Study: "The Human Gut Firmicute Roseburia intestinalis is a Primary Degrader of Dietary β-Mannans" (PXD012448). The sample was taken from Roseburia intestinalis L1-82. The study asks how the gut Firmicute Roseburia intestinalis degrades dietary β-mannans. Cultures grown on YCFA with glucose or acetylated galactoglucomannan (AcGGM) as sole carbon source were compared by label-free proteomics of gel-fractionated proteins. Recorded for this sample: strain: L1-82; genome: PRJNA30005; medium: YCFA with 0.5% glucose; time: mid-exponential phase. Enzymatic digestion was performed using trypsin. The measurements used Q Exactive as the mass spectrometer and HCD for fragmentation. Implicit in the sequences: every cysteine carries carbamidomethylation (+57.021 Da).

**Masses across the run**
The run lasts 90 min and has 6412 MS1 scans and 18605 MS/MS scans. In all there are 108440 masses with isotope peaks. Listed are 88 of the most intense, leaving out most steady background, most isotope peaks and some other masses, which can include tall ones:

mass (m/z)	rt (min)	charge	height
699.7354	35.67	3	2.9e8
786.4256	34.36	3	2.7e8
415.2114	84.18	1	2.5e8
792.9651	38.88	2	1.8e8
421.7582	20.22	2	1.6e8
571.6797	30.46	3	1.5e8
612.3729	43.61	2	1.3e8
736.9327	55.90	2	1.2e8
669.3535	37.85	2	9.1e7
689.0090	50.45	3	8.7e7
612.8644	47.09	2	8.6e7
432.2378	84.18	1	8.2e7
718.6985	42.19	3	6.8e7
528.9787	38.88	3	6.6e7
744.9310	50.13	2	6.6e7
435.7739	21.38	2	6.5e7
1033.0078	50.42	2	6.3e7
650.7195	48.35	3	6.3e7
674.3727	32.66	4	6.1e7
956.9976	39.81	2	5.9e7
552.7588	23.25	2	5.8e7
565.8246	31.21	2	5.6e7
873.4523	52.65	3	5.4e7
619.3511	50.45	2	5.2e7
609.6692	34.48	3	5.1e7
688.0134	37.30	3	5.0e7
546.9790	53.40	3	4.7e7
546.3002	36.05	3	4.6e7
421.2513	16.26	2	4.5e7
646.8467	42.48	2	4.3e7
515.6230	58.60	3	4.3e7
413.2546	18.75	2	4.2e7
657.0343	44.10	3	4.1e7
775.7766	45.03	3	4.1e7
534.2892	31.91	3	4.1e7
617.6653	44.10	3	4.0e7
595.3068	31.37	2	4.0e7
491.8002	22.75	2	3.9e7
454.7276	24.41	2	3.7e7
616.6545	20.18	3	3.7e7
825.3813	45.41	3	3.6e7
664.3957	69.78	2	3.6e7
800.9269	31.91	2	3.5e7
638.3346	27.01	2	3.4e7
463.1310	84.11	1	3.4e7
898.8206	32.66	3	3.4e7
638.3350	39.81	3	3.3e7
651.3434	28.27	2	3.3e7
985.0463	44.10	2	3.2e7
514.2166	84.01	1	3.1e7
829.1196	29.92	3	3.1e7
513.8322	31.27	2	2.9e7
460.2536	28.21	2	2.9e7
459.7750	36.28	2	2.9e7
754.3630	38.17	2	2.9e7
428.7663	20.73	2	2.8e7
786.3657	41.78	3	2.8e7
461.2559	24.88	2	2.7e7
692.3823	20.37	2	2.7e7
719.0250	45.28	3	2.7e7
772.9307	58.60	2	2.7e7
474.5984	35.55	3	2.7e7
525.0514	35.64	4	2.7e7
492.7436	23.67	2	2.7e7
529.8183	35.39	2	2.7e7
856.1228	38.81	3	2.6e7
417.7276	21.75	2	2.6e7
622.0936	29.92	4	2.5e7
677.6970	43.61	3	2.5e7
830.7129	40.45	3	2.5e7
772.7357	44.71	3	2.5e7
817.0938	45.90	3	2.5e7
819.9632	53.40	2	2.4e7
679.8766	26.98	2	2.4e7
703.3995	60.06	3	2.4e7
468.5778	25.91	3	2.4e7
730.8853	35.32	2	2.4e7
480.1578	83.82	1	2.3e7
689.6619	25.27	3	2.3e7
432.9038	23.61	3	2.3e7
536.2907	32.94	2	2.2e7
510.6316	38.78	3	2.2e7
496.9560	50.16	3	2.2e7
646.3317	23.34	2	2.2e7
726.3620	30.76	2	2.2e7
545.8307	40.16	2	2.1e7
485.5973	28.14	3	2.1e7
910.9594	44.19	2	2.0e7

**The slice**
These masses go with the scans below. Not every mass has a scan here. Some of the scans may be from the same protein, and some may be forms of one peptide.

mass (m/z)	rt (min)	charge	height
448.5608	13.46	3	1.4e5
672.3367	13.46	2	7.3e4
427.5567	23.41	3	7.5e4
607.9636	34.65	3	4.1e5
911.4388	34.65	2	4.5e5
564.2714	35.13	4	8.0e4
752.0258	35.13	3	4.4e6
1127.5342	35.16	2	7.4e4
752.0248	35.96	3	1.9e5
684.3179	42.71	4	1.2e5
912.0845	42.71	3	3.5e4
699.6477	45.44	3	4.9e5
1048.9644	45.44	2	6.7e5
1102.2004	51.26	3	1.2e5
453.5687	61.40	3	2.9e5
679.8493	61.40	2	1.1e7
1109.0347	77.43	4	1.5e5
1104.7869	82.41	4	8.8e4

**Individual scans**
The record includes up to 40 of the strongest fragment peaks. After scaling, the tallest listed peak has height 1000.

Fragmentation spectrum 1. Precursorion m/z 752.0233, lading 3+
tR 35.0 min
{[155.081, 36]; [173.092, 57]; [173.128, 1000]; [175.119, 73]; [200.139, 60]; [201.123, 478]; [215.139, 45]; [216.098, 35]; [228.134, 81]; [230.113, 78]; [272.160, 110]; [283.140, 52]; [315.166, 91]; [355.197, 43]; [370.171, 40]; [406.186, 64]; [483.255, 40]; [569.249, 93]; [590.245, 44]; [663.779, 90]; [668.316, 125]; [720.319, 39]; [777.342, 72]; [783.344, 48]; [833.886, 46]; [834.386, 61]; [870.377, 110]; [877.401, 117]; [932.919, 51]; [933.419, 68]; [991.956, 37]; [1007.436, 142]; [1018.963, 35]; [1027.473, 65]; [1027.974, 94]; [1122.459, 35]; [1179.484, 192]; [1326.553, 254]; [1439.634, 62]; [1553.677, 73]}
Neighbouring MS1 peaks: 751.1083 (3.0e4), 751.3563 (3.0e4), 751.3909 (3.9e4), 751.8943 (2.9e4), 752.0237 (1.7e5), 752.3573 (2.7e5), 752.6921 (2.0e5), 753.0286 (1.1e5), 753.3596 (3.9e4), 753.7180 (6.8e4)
What it could be: {"TVATQSLNIFGDHSDVYACR": 0.99}
Peak annotations:
{[155.081, 36] (int AT-H2O); [173.092, 57] (int AT); [173.128, 1000] (a2); [175.119, 73] (y1); [200.139, 60] (int LN-CO); [201.123, 478] (b2); [215.139, 45] (?); [216.098, 35] (int QS); [228.134, 81] (int LN); [230.113, 78] (int TQ); [272.160, 110] (b3); [283.140, 52] (?); [315.166, 91] (int SLN); [355.197, 43] (b4-H2O); [370.171, 40] (?); [406.186, 64] (y3); [483.255, 40] (b5-H2O); [569.249, 93] (y4); [590.245, 44] (y10++); [663.779, 90] (y11++); [668.316, 125] (y5); [720.319, 39] (y12++); [777.342, 72] (y13++); [783.344, 48] (y6); [833.886, 46] (y14++); [834.386, 61] (y14++ iso1); [870.377, 110] (y7); [877.401, 117] (y15++); [932.919, 51] (y16-NH3++); [933.419, 68] (y16-NH3++ iso1); [991.956, 37] (y17++); [1007.436, 142] (y8); [1018.963, 35] (y18-NH3++); [1027.473, 65] (y18++); [1027.974, 94] (y18++ iso1); [1122.459, 35] (y9); [1179.484, 192] (y10); [1326.553, 254] (y11); [1439.634, 62] (y12); [1553.677, 73] (y13)}

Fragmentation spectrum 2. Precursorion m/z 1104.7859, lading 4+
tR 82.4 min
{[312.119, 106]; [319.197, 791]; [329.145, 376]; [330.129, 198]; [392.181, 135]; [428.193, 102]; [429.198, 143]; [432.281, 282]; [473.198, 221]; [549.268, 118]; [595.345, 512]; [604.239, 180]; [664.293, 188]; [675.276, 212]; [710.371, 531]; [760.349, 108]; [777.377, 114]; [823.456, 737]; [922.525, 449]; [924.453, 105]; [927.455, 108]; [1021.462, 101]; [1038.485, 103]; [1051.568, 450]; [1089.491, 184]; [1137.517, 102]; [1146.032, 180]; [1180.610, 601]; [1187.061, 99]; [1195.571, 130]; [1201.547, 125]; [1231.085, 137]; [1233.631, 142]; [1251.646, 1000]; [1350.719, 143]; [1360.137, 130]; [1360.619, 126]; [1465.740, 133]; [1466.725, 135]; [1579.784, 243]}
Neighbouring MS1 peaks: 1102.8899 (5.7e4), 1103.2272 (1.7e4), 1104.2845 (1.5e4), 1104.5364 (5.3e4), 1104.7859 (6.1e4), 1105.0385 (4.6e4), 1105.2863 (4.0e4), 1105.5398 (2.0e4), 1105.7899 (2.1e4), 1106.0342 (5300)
What it could be: {"LGTNYDLFNYYGAEDADRVIVAMGSVNDVAEEVIDYLTAK with an M+2 precursor": 0.98}
Peak annotations:
{[312.119, 106] (int AEE-H2O); [319.197, 791] (y3); [329.145, 376] (int VND); [330.129, 198] (int AEE); [392.181, 135] (int YDL); [428.193, 102] (?); [429.198, 143] (int VAEE); [432.281, 282] (y4); [473.198, 221] (?); [549.268, 118] (b5); [595.345, 512] (y5); [604.239, 180] (?); [664.293, 188] (b6); [675.276, 212] (?); [710.371, 531] (y6); [760.349, 108] (b7-NH3); [777.377, 114] (b7); [823.456, 737] (y7); [922.525, 449] (y8); [924.453, 105] (b8); [927.455, 108] (?); [1021.462, 101] (b9-NH3); [1038.485, 103] (b9); [1051.568, 450] (y9); [1089.491, 184] (b19++); [1137.517, 102] (b20-NH3++); [1146.032, 180] (b20++); [1180.610, 601] (y10); [1187.061, 99] (b21-NH3++); [1195.571, 130] (b21++); [1201.547, 125] (b10); [1231.085, 137] (b22++); [1233.631, 142] (y11-H2O); [1251.646, 1000] (y11); [1350.719, 143] (y12); [1360.137, 130] (?); [1360.619, 126] (?); [1465.740, 133] (y13); [1466.725, 135] (?); [1579.784, 243] (y14)}

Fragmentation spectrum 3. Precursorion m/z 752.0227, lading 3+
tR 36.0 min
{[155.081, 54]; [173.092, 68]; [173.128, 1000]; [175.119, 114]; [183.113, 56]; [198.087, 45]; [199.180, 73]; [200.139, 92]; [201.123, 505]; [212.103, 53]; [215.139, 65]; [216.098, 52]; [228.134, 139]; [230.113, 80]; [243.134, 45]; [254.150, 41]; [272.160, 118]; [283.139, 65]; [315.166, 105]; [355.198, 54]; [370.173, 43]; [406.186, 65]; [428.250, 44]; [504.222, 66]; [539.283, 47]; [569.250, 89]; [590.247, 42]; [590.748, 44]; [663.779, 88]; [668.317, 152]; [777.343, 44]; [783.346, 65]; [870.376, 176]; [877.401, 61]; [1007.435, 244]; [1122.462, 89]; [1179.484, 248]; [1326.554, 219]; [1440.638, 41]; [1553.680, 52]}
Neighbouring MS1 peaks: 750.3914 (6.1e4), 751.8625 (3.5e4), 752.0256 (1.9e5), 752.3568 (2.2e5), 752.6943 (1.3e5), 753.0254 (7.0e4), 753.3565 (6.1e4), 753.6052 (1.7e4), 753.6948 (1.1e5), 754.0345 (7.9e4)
The same precursor as scan 1. Recurring here: that scan's y9, y10, y10++, y11, y11++, y13, y13++ and y15++.
What it could be: {"TVATQSLNIFGDHSDVYACR": 0.99}
Peak annotations:
{[155.081, 54] (int AT-H2O); [173.092, 68] (int AT); [173.128, 1000] (a2); [175.119, 114] (y1); [183.113, 56] (b2-H2O); [198.087, 45] (int QS-H2O); [199.180, 73] (?); [200.139, 92] (int LN-CO); [201.123, 505] (b2); [212.103, 53] (int TQ-H2O); [215.139, 65] (?); [216.098, 52] (int QS); [228.134, 139] (int LN); [230.113, 80] (int TQ); [243.134, 45] (?); [254.150, 41] (b3-H2O); [272.160, 118] (b3); [283.139, 65] (?); [315.166, 105] (int SLN); [355.198, 54] (b4-H2O); [370.173, 43] (?); [406.186, 65] (y3); [428.250, 44] (int SLNI); [504.222, 66] (y8++); [539.283, 47] (?); [569.250, 89] (y4); [590.247, 42] (y10++); [590.748, 44] (y10++ iso1); [663.779, 88] (y11++); [668.317, 152] (y5); [777.343, 44] (y13++); [783.346, 65] (y6); [870.376, 176] (y7); [877.401, 61] (y15++); [1007.435, 244] (y8); [1122.462, 89] (y9); [1179.484, 248] (y10); [1326.554, 219] (y11); [1440.638, 41] (?); [1553.680, 52] (y13)}

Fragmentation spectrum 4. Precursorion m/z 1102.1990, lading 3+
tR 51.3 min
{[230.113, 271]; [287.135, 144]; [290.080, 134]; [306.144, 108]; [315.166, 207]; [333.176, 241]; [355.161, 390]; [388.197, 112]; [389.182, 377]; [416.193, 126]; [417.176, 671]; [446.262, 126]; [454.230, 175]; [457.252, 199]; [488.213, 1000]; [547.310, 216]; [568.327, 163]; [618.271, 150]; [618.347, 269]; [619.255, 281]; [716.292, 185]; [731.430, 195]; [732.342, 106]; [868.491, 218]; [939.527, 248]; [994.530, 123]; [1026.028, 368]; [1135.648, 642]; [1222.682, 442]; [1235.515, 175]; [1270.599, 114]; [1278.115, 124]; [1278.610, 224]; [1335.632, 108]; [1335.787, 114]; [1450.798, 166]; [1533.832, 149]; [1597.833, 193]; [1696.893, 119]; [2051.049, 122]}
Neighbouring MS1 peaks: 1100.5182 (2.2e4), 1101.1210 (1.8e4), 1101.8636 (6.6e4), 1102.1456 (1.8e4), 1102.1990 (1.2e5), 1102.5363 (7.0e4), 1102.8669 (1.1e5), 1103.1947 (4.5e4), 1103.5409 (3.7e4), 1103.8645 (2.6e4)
What it could be: {"QTGFAMLCETNPQEVM[+15.9949]DLSPVAHLATIEGK with an M+1 precursor": 0.98}
Peak annotations:
{[230.113, 271] (b2); [287.135, 144] (b3); [290.080, 134] (int CE); [306.144, 108] (int TGF); [315.166, 207] (y3-H2O); [333.176, 241] (y3); [355.161, 390] (int PQE); [388.197, 112] (?); [389.182, 377] (?); [416.193, 126] (b4-H2O); [417.176, 671] (b4-NH3); [446.262, 126] (y4); [454.230, 175] (int PQEV); [457.252, 199] (?); [488.213, 1000] (b5-NH3); [547.310, 216] (y5); [568.327, 163] (y11++); [618.271, 150] (b6-H2O); [618.347, 269] (y6); [619.255, 281] (b6-NH3); [716.292, 185] (int PQEVM[+15.9949]D); [731.430, 195] (y7); [732.342, 106] (b7-NH3); [868.491, 218] (y8); [939.527, 248] (y9); [994.530, 123] (?); [1026.028, 368] (y19++); [1135.648, 642] (y11); [1222.682, 442] (y12); [1235.515, 175] (b11-H2O); [1270.599, 114] (?); [1278.115, 124] (y23++); [1278.610, 224] (y23++ iso1); [1335.632, 108] (?); [1335.787, 114] (?); [1450.798, 166] (y14); [1533.832, 149] (y15-CH4SO); [1597.833, 193] (y15); [1696.893, 119] (y16); [2051.049, 122] (y19)}

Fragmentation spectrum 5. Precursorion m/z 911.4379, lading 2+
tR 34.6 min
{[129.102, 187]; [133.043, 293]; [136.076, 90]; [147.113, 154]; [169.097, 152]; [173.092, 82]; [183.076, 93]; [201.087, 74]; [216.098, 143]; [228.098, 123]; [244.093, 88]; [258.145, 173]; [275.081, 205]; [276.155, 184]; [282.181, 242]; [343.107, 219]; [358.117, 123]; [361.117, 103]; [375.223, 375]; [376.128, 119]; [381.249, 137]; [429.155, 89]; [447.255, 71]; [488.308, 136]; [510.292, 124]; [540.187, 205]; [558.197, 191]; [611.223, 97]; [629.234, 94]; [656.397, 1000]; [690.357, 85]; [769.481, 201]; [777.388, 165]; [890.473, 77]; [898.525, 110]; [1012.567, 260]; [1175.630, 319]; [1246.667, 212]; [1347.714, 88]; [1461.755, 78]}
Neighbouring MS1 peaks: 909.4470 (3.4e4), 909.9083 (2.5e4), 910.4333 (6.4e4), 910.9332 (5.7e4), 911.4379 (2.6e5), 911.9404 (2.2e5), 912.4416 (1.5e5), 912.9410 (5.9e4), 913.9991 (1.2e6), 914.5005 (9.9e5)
What it could be: {"EACNTAYNELPAIVEK": 0.99}
Peak annotations:
{[129.102, 187] (y1-H2O); [133.043, 293] (imm C(cam)); [136.076, 90] (imm Y); [147.113, 154] (y1); [169.097, 152] (int PA); [173.092, 82] (a2); [183.076, 93] (b2-H2O); [201.087, 74] (b2); [216.098, 143] (int NT); [228.098, 123] (?); [244.093, 88] (int NE); [258.145, 173] (y2-H2O); [275.081, 205] (int CN); [276.155, 184] (y2); [282.181, 242] (int LPA); [343.107, 219] (b3-H2O); [358.117, 123] (int CNT-H2O); [361.117, 103] (b3); [375.223, 375] (y3); [376.128, 119] (int CNT); [381.249, 137] (int PAIV); [429.155, 89] (?); [447.255, 71] (?); [488.308, 136] (y4); [510.292, 124] (int PAIVE); [540.187, 205] (?); [558.197, 191] (b5-H2O); [611.223, 97] (?); [629.234, 94] (b6-H2O); [656.397, 1000] (y6); [690.357, 85] (?); [769.481, 201] (y7); [777.388, 165] (?); [890.473, 77] (?); [898.525, 110] (y8); [1012.567, 260] (y9); [1175.630, 319] (y10); [1246.667, 212] (y11); [1347.714, 88] (y12); [1461.755, 78] (y13)}

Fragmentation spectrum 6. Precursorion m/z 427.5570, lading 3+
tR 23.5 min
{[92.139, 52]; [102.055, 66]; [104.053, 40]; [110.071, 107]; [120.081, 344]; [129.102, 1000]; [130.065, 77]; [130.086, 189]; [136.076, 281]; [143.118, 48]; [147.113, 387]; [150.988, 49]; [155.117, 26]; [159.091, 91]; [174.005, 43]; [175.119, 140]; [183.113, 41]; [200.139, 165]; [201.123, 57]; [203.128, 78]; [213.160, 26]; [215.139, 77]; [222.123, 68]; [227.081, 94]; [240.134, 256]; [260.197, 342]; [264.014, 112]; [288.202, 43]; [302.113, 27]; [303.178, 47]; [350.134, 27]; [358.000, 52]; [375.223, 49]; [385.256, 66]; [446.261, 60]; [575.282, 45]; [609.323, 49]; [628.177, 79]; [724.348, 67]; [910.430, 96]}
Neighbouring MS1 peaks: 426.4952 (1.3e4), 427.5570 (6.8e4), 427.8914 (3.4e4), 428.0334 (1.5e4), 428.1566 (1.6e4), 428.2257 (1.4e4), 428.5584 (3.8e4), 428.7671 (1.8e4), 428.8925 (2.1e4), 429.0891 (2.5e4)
What it could be: {"IEKWDYADLK": 0.99}
Peak annotations:
{[92.139, 52] (?); [102.055, 66] (imm E); [104.053, 40] (?); [110.071, 107] (?); [120.081, 344] (?); [129.102, 1000] (y1-H2O); [130.065, 77] (?); [130.086, 189] (y1-NH3); [136.076, 281] (imm Y); [143.118, 48] (?); [147.113, 387] (y1); [150.988, 49] (?); [155.117, 26] (?); [159.091, 91] (imm W); [174.005, 43] (?); [175.119, 140] (?); [183.113, 41] (?); [200.139, 165] (?); [201.123, 57] (?); [203.128, 78] (?); [213.160, 26] (?); [215.139, 77] (a2); [222.123, 68] (?); [227.081, 94] (?); [240.134, 256] (?); [260.197, 342] (y2); [264.014, 112] (?); [288.202, 43] (?); [302.113, 27] (?); [303.178, 47] (?); [350.134, 27] (int DYA); [358.000, 52] (?); [375.223, 49] (y3); [385.256, 66] (?); [446.261, 60] (y4); [575.282, 45] (y9-H2O++); [609.323, 49] (y5); [628.177, 79] (?); [724.348, 67] (y6); [910.430, 96] (y7)}

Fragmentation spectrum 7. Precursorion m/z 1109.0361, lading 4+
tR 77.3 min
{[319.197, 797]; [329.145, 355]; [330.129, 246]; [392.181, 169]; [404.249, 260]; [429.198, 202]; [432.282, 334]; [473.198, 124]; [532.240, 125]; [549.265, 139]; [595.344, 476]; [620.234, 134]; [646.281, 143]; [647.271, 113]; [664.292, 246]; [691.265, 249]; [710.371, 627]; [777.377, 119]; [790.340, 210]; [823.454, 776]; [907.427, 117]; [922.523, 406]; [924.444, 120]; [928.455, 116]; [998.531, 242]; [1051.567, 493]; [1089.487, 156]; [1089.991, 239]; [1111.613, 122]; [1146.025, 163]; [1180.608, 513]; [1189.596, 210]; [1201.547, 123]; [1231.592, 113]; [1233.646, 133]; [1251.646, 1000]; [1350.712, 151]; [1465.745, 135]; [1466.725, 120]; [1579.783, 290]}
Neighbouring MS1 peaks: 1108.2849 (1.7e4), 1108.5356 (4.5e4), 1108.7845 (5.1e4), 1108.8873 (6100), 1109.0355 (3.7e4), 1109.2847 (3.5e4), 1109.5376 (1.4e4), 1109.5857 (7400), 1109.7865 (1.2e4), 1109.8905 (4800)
What it could be: {"LGTNYDLFNYYGAEDADRVIVAM[+15.9949]GSVNDVAEEVIDYLTAK with an M+3 precursor": 0.90}
Peak annotations:
{[319.197, 797] (y3); [329.145, 355] (int VND); [330.129, 246] (int AEE); [392.181, 169] (int YDL); [404.249, 260] (?); [429.198, 202] (int VAEE); [432.282, 334] (y4); [473.198, 124] (?); [532.240, 125] (b5-NH3); [549.265, 139] (b5); [595.344, 476] (y5); [620.234, 134] (?); [646.281, 143] (b6-H2O); [647.271, 113] (b6-NH3); [664.292, 246] (b6); [691.265, 249] (?); [710.371, 627] (y6); [777.377, 119] (b7); [790.340, 210] (?); [823.454, 776] (y7); [907.427, 117] (?); [922.523, 406] (y8); [924.444, 120] (b8); [928.455, 116] (?); [998.531, 242] (?); [1051.567, 493] (y9); [1089.487, 156] (b19++); [1089.991, 239] (b19++ iso1); [1111.613, 122] (?); [1146.025, 163] (b20++); [1180.608, 513] (y10); [1189.596, 210] (?); [1201.547, 123] (b10); [1231.592, 113] (?); [1233.646, 133] (?); [1251.646, 1000] (y11); [1350.712, 151] (y12); [1465.745, 135] (y13); [1466.725, 120] (?); [1579.783, 290] (y14)}

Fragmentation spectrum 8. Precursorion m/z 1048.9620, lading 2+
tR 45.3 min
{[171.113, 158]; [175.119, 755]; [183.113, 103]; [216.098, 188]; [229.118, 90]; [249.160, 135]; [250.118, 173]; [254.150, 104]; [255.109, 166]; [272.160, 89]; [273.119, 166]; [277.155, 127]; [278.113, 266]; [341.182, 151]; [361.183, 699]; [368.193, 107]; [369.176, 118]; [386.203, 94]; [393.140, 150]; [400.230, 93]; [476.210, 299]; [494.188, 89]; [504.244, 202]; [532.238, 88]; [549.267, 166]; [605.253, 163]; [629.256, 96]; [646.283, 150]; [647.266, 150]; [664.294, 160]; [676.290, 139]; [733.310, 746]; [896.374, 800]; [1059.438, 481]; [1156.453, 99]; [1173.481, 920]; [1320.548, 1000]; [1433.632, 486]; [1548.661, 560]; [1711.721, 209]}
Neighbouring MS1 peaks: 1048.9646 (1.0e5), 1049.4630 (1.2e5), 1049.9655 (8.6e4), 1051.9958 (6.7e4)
What it could be: {"LGTNYDLFNYYGAEDADR": 0.99}
Peak annotations:
{[171.113, 158] (b2); [175.119, 755] (y1); [183.113, 103] (?); [216.098, 188] (int TN); [229.118, 90] (int DL); [249.160, 135] (?); [250.118, 173] (int NY-CO); [254.150, 104] (b3-H2O); [255.109, 166] (?); [272.160, 89] (b3); [273.119, 166] (y2-NH3); [277.155, 127] (?); [278.113, 266] (int NY); [341.182, 151] (?); [361.183, 699] (y3); [368.193, 107] (b4-H2O); [369.176, 118] (b4-NH3); [386.203, 94] (b4); [393.140, 150] (int NYD); [400.230, 93] (?); [476.210, 299] (y4); [494.188, 89] (int TNYD); [504.244, 202] (?); [532.238, 88] (b5-NH3); [549.267, 166] (b5); [605.253, 163] (y5); [629.256, 96] (?); [646.283, 150] (b6-H2O); [647.266, 150] (b6-NH3); [664.294, 160] (b6); [676.290, 139] (y6); [733.310, 746] (y7); [896.374, 800] (y8); [1059.438, 481] (y9); [1156.453, 99] (y10-NH3); [1173.481, 920] (y10); [1320.548, 1000] (y11); [1433.632, 486] (y12); [1548.661, 560] (y13); [1711.721, 209] (y14)}

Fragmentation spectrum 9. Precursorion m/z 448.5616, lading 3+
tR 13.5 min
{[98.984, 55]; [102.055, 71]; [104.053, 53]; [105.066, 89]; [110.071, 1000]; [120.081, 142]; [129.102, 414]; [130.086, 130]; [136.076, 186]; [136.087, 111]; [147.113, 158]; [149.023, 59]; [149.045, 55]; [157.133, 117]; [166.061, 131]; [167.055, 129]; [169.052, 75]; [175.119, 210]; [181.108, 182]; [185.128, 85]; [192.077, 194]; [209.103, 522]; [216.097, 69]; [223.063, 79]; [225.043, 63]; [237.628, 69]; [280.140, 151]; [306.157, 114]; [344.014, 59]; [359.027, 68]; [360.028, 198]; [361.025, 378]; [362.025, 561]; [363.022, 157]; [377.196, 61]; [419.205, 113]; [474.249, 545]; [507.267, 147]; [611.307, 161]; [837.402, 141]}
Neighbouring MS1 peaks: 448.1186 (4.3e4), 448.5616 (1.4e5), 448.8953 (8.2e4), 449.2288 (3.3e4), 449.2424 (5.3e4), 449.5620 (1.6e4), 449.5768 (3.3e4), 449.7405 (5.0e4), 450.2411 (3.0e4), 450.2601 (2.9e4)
What it could be: {"AHALNPEHPAMR": 0.99}
Peak annotations:
{[98.984, 55] (?); [102.055, 71] (imm E); [104.053, 53] (imm M); [105.066, 89] (?); [110.071, 1000] (imm H); [120.081, 142] (?); [129.102, 414] (?); [130.086, 130] (?); [136.076, 186] (?); [136.087, 111] (?); [147.113, 158] (?); [149.023, 59] (?); [149.045, 55] (?); [157.133, 117] (int AL-CO); [166.061, 131] (?); [167.055, 129] (?); [169.052, 75] (?); [175.119, 210] (y1); [181.108, 182] (a2); [185.128, 85] (int AL); [192.077, 194] (?); [209.103, 522] (b2); [216.097, 69] (?); [223.063, 79] (?); [225.043, 63] (?); [237.628, 69] (y4++); [280.140, 151] (b3); [306.157, 114] (y2); [344.014, 59] (?); [359.027, 68] (?); [360.028, 198] (?); [361.025, 378] (?); [362.025, 561] (?); [363.022, 157] (?); [377.196, 61] (y3); [419.205, 113] (y7++); [474.249, 545] (y4); [507.267, 147] (b5); [611.307, 161] (y5); [837.402, 141] (y7)}

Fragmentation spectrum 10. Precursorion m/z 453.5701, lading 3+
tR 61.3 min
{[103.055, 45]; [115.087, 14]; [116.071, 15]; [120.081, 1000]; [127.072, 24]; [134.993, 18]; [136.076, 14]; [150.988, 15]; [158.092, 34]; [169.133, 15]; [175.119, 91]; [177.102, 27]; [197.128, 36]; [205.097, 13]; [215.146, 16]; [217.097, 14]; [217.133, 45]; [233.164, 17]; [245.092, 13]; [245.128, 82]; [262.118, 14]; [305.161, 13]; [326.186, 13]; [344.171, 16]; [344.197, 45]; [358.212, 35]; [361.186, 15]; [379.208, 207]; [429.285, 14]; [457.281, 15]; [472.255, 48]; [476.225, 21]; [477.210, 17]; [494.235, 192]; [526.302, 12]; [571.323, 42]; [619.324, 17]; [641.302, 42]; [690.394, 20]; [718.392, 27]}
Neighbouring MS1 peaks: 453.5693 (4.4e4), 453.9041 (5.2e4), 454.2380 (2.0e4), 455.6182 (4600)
What it could be: {"VPFINFFDGFR": 0.99}
Peak annotations:
{[103.055, 45] (?); [115.087, 14] (?); [116.071, 15] (?); [120.081, 1000] (imm F); [127.072, 24] (?); [134.993, 18] (?); [136.076, 14] (?); [150.988, 15] (?); [158.092, 34] (y1-NH3); [169.133, 15] (a2); [175.119, 91] (y1); [177.102, 27] (int GF-CO); [197.128, 36] (b2); [205.097, 13] (int GF); [215.146, 16] (?); [217.097, 14] (?); [217.133, 45] (int PF-CO); [233.164, 17] (?); [245.092, 13] (?); [245.128, 82] (int PF); [262.118, 14] (int NF); [305.161, 13] (y2-NH3); [326.186, 13] (b3-H2O); [344.171, 16] (?); [344.197, 45] (b3); [358.212, 35] (int PFI); [361.186, 15] (?); [379.208, 207] (y3); [429.285, 14] (a4); [457.281, 15] (b4); [472.255, 48] (int PFIN); [476.225, 21] (y4-H2O); [477.210, 17] (y4-NH3); [494.235, 192] (y4); [526.302, 12] (?); [571.323, 42] (b5); [619.324, 17] (int PFINF); [641.302, 42] (y5); [690.394, 20] (a6); [718.392, 27] (b6)}

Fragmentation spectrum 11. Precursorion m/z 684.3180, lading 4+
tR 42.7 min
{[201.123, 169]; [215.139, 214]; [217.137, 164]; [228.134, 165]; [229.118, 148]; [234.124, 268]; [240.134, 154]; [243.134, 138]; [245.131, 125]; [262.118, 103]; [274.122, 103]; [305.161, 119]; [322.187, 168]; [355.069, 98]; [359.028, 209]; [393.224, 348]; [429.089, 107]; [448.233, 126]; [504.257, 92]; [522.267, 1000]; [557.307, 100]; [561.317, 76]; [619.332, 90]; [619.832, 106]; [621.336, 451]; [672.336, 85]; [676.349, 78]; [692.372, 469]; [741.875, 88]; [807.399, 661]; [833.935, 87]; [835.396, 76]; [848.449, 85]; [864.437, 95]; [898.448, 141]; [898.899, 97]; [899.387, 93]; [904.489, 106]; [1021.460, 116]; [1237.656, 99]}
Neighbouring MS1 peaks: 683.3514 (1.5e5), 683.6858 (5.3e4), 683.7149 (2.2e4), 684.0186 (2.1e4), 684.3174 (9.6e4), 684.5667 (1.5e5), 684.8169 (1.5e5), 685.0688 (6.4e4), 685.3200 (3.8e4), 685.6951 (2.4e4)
What it could be: {"IEKWDYADLKEMCNMDAVEAFR": 0.99}
Peak annotations:
{[201.123, 169] (int DL-CO); [215.139, 214] (a2); [217.137, 164] (?); [228.134, 165] (?); [229.118, 148] (int DL); [234.124, 268] (?); [240.134, 154] (?); [243.134, 138] (b2); [245.131, 125] (?); [262.118, 103] (?); [274.122, 103] (?); [305.161, 119] (y2-NH3); [322.187, 168] (y2); [355.069, 98] (?); [359.028, 209] (?); [393.224, 348] (y3); [429.089, 107] (?); [448.233, 126] (?); [504.257, 92] (y4-H2O); [522.267, 1000] (y4); [557.307, 100] (b4); [561.317, 76] (?); [619.332, 90] (?); [619.832, 106] (?); [621.336, 451] (y5); [672.336, 85] (b5); [676.349, 78] (?); [692.372, 469] (y6); [741.875, 88] (?); [807.399, 661] (y7); [833.935, 87] (?); [835.396, 76] (b6); [848.449, 85] (?); [864.437, 95] (?); [898.448, 141] (?); [898.899, 97] (b14++); [899.387, 93] (?); [904.489, 106] (?); [1021.460, 116] (b8); [1237.656, 99] (?)}

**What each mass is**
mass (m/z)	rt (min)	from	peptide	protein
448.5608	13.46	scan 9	AHALNPEHPAMR	nifJ
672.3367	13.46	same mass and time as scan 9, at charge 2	AHALNPEHPAMR	nifJ
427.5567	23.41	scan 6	IEKWDYADLK	nifJ
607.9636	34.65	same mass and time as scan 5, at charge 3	EACNTAYNELPAIVEK	nifJ
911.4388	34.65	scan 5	EACNTAYNELPAIVEK	nifJ
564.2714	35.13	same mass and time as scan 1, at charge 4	TVATQSLNIFGDHSDVYACR	nifJ
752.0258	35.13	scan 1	TVATQSLNIFGDHSDVYACR	nifJ
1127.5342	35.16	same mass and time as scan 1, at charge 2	TVATQSLNIFGDHSDVYACR	nifJ
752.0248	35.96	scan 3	TVATQSLNIFGDHSDVYACR	nifJ
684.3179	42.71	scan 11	IEKWDYADLKEMCNMDAVEAFR	nifJ
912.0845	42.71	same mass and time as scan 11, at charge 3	IEKWDYADLKEMCNMDAVEAFR	nifJ
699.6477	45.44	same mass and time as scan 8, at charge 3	LGTNYDLFNYYGAEDADR	nifJ
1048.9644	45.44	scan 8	LGTNYDLFNYYGAEDADR	nifJ
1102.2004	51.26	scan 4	QTGFAMLCETNPQEVM[+15.9949]DLSPVAHLATIEGK with an M+1 precursor	nifJ
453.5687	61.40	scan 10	VPFINFFDGFR	nifJ
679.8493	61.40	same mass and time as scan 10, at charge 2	VPFINFFDGFR	nifJ
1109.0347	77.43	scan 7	LGTNYDLFNYYGAEDADRVIVAM[+15.9949]GSVNDVAEEVIDYLTAK with an M+3 precursor	nifJ
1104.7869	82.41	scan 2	LGTNYDLFNYYGAEDADRVIVAMGSVNDVAEEVIDYLTAK with an M+2 precursor	nifJ

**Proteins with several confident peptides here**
- Scans 1, 2, 3, 4, 5, 6, 7, 8, 9, 10 and 11: 9 peptides of Pyruvate:ferredoxin oxidoreductase (nifJ, C7GD83). These scans cover residues 115-175, 183-216, 230-245 and 254-293 of its 1181 residues.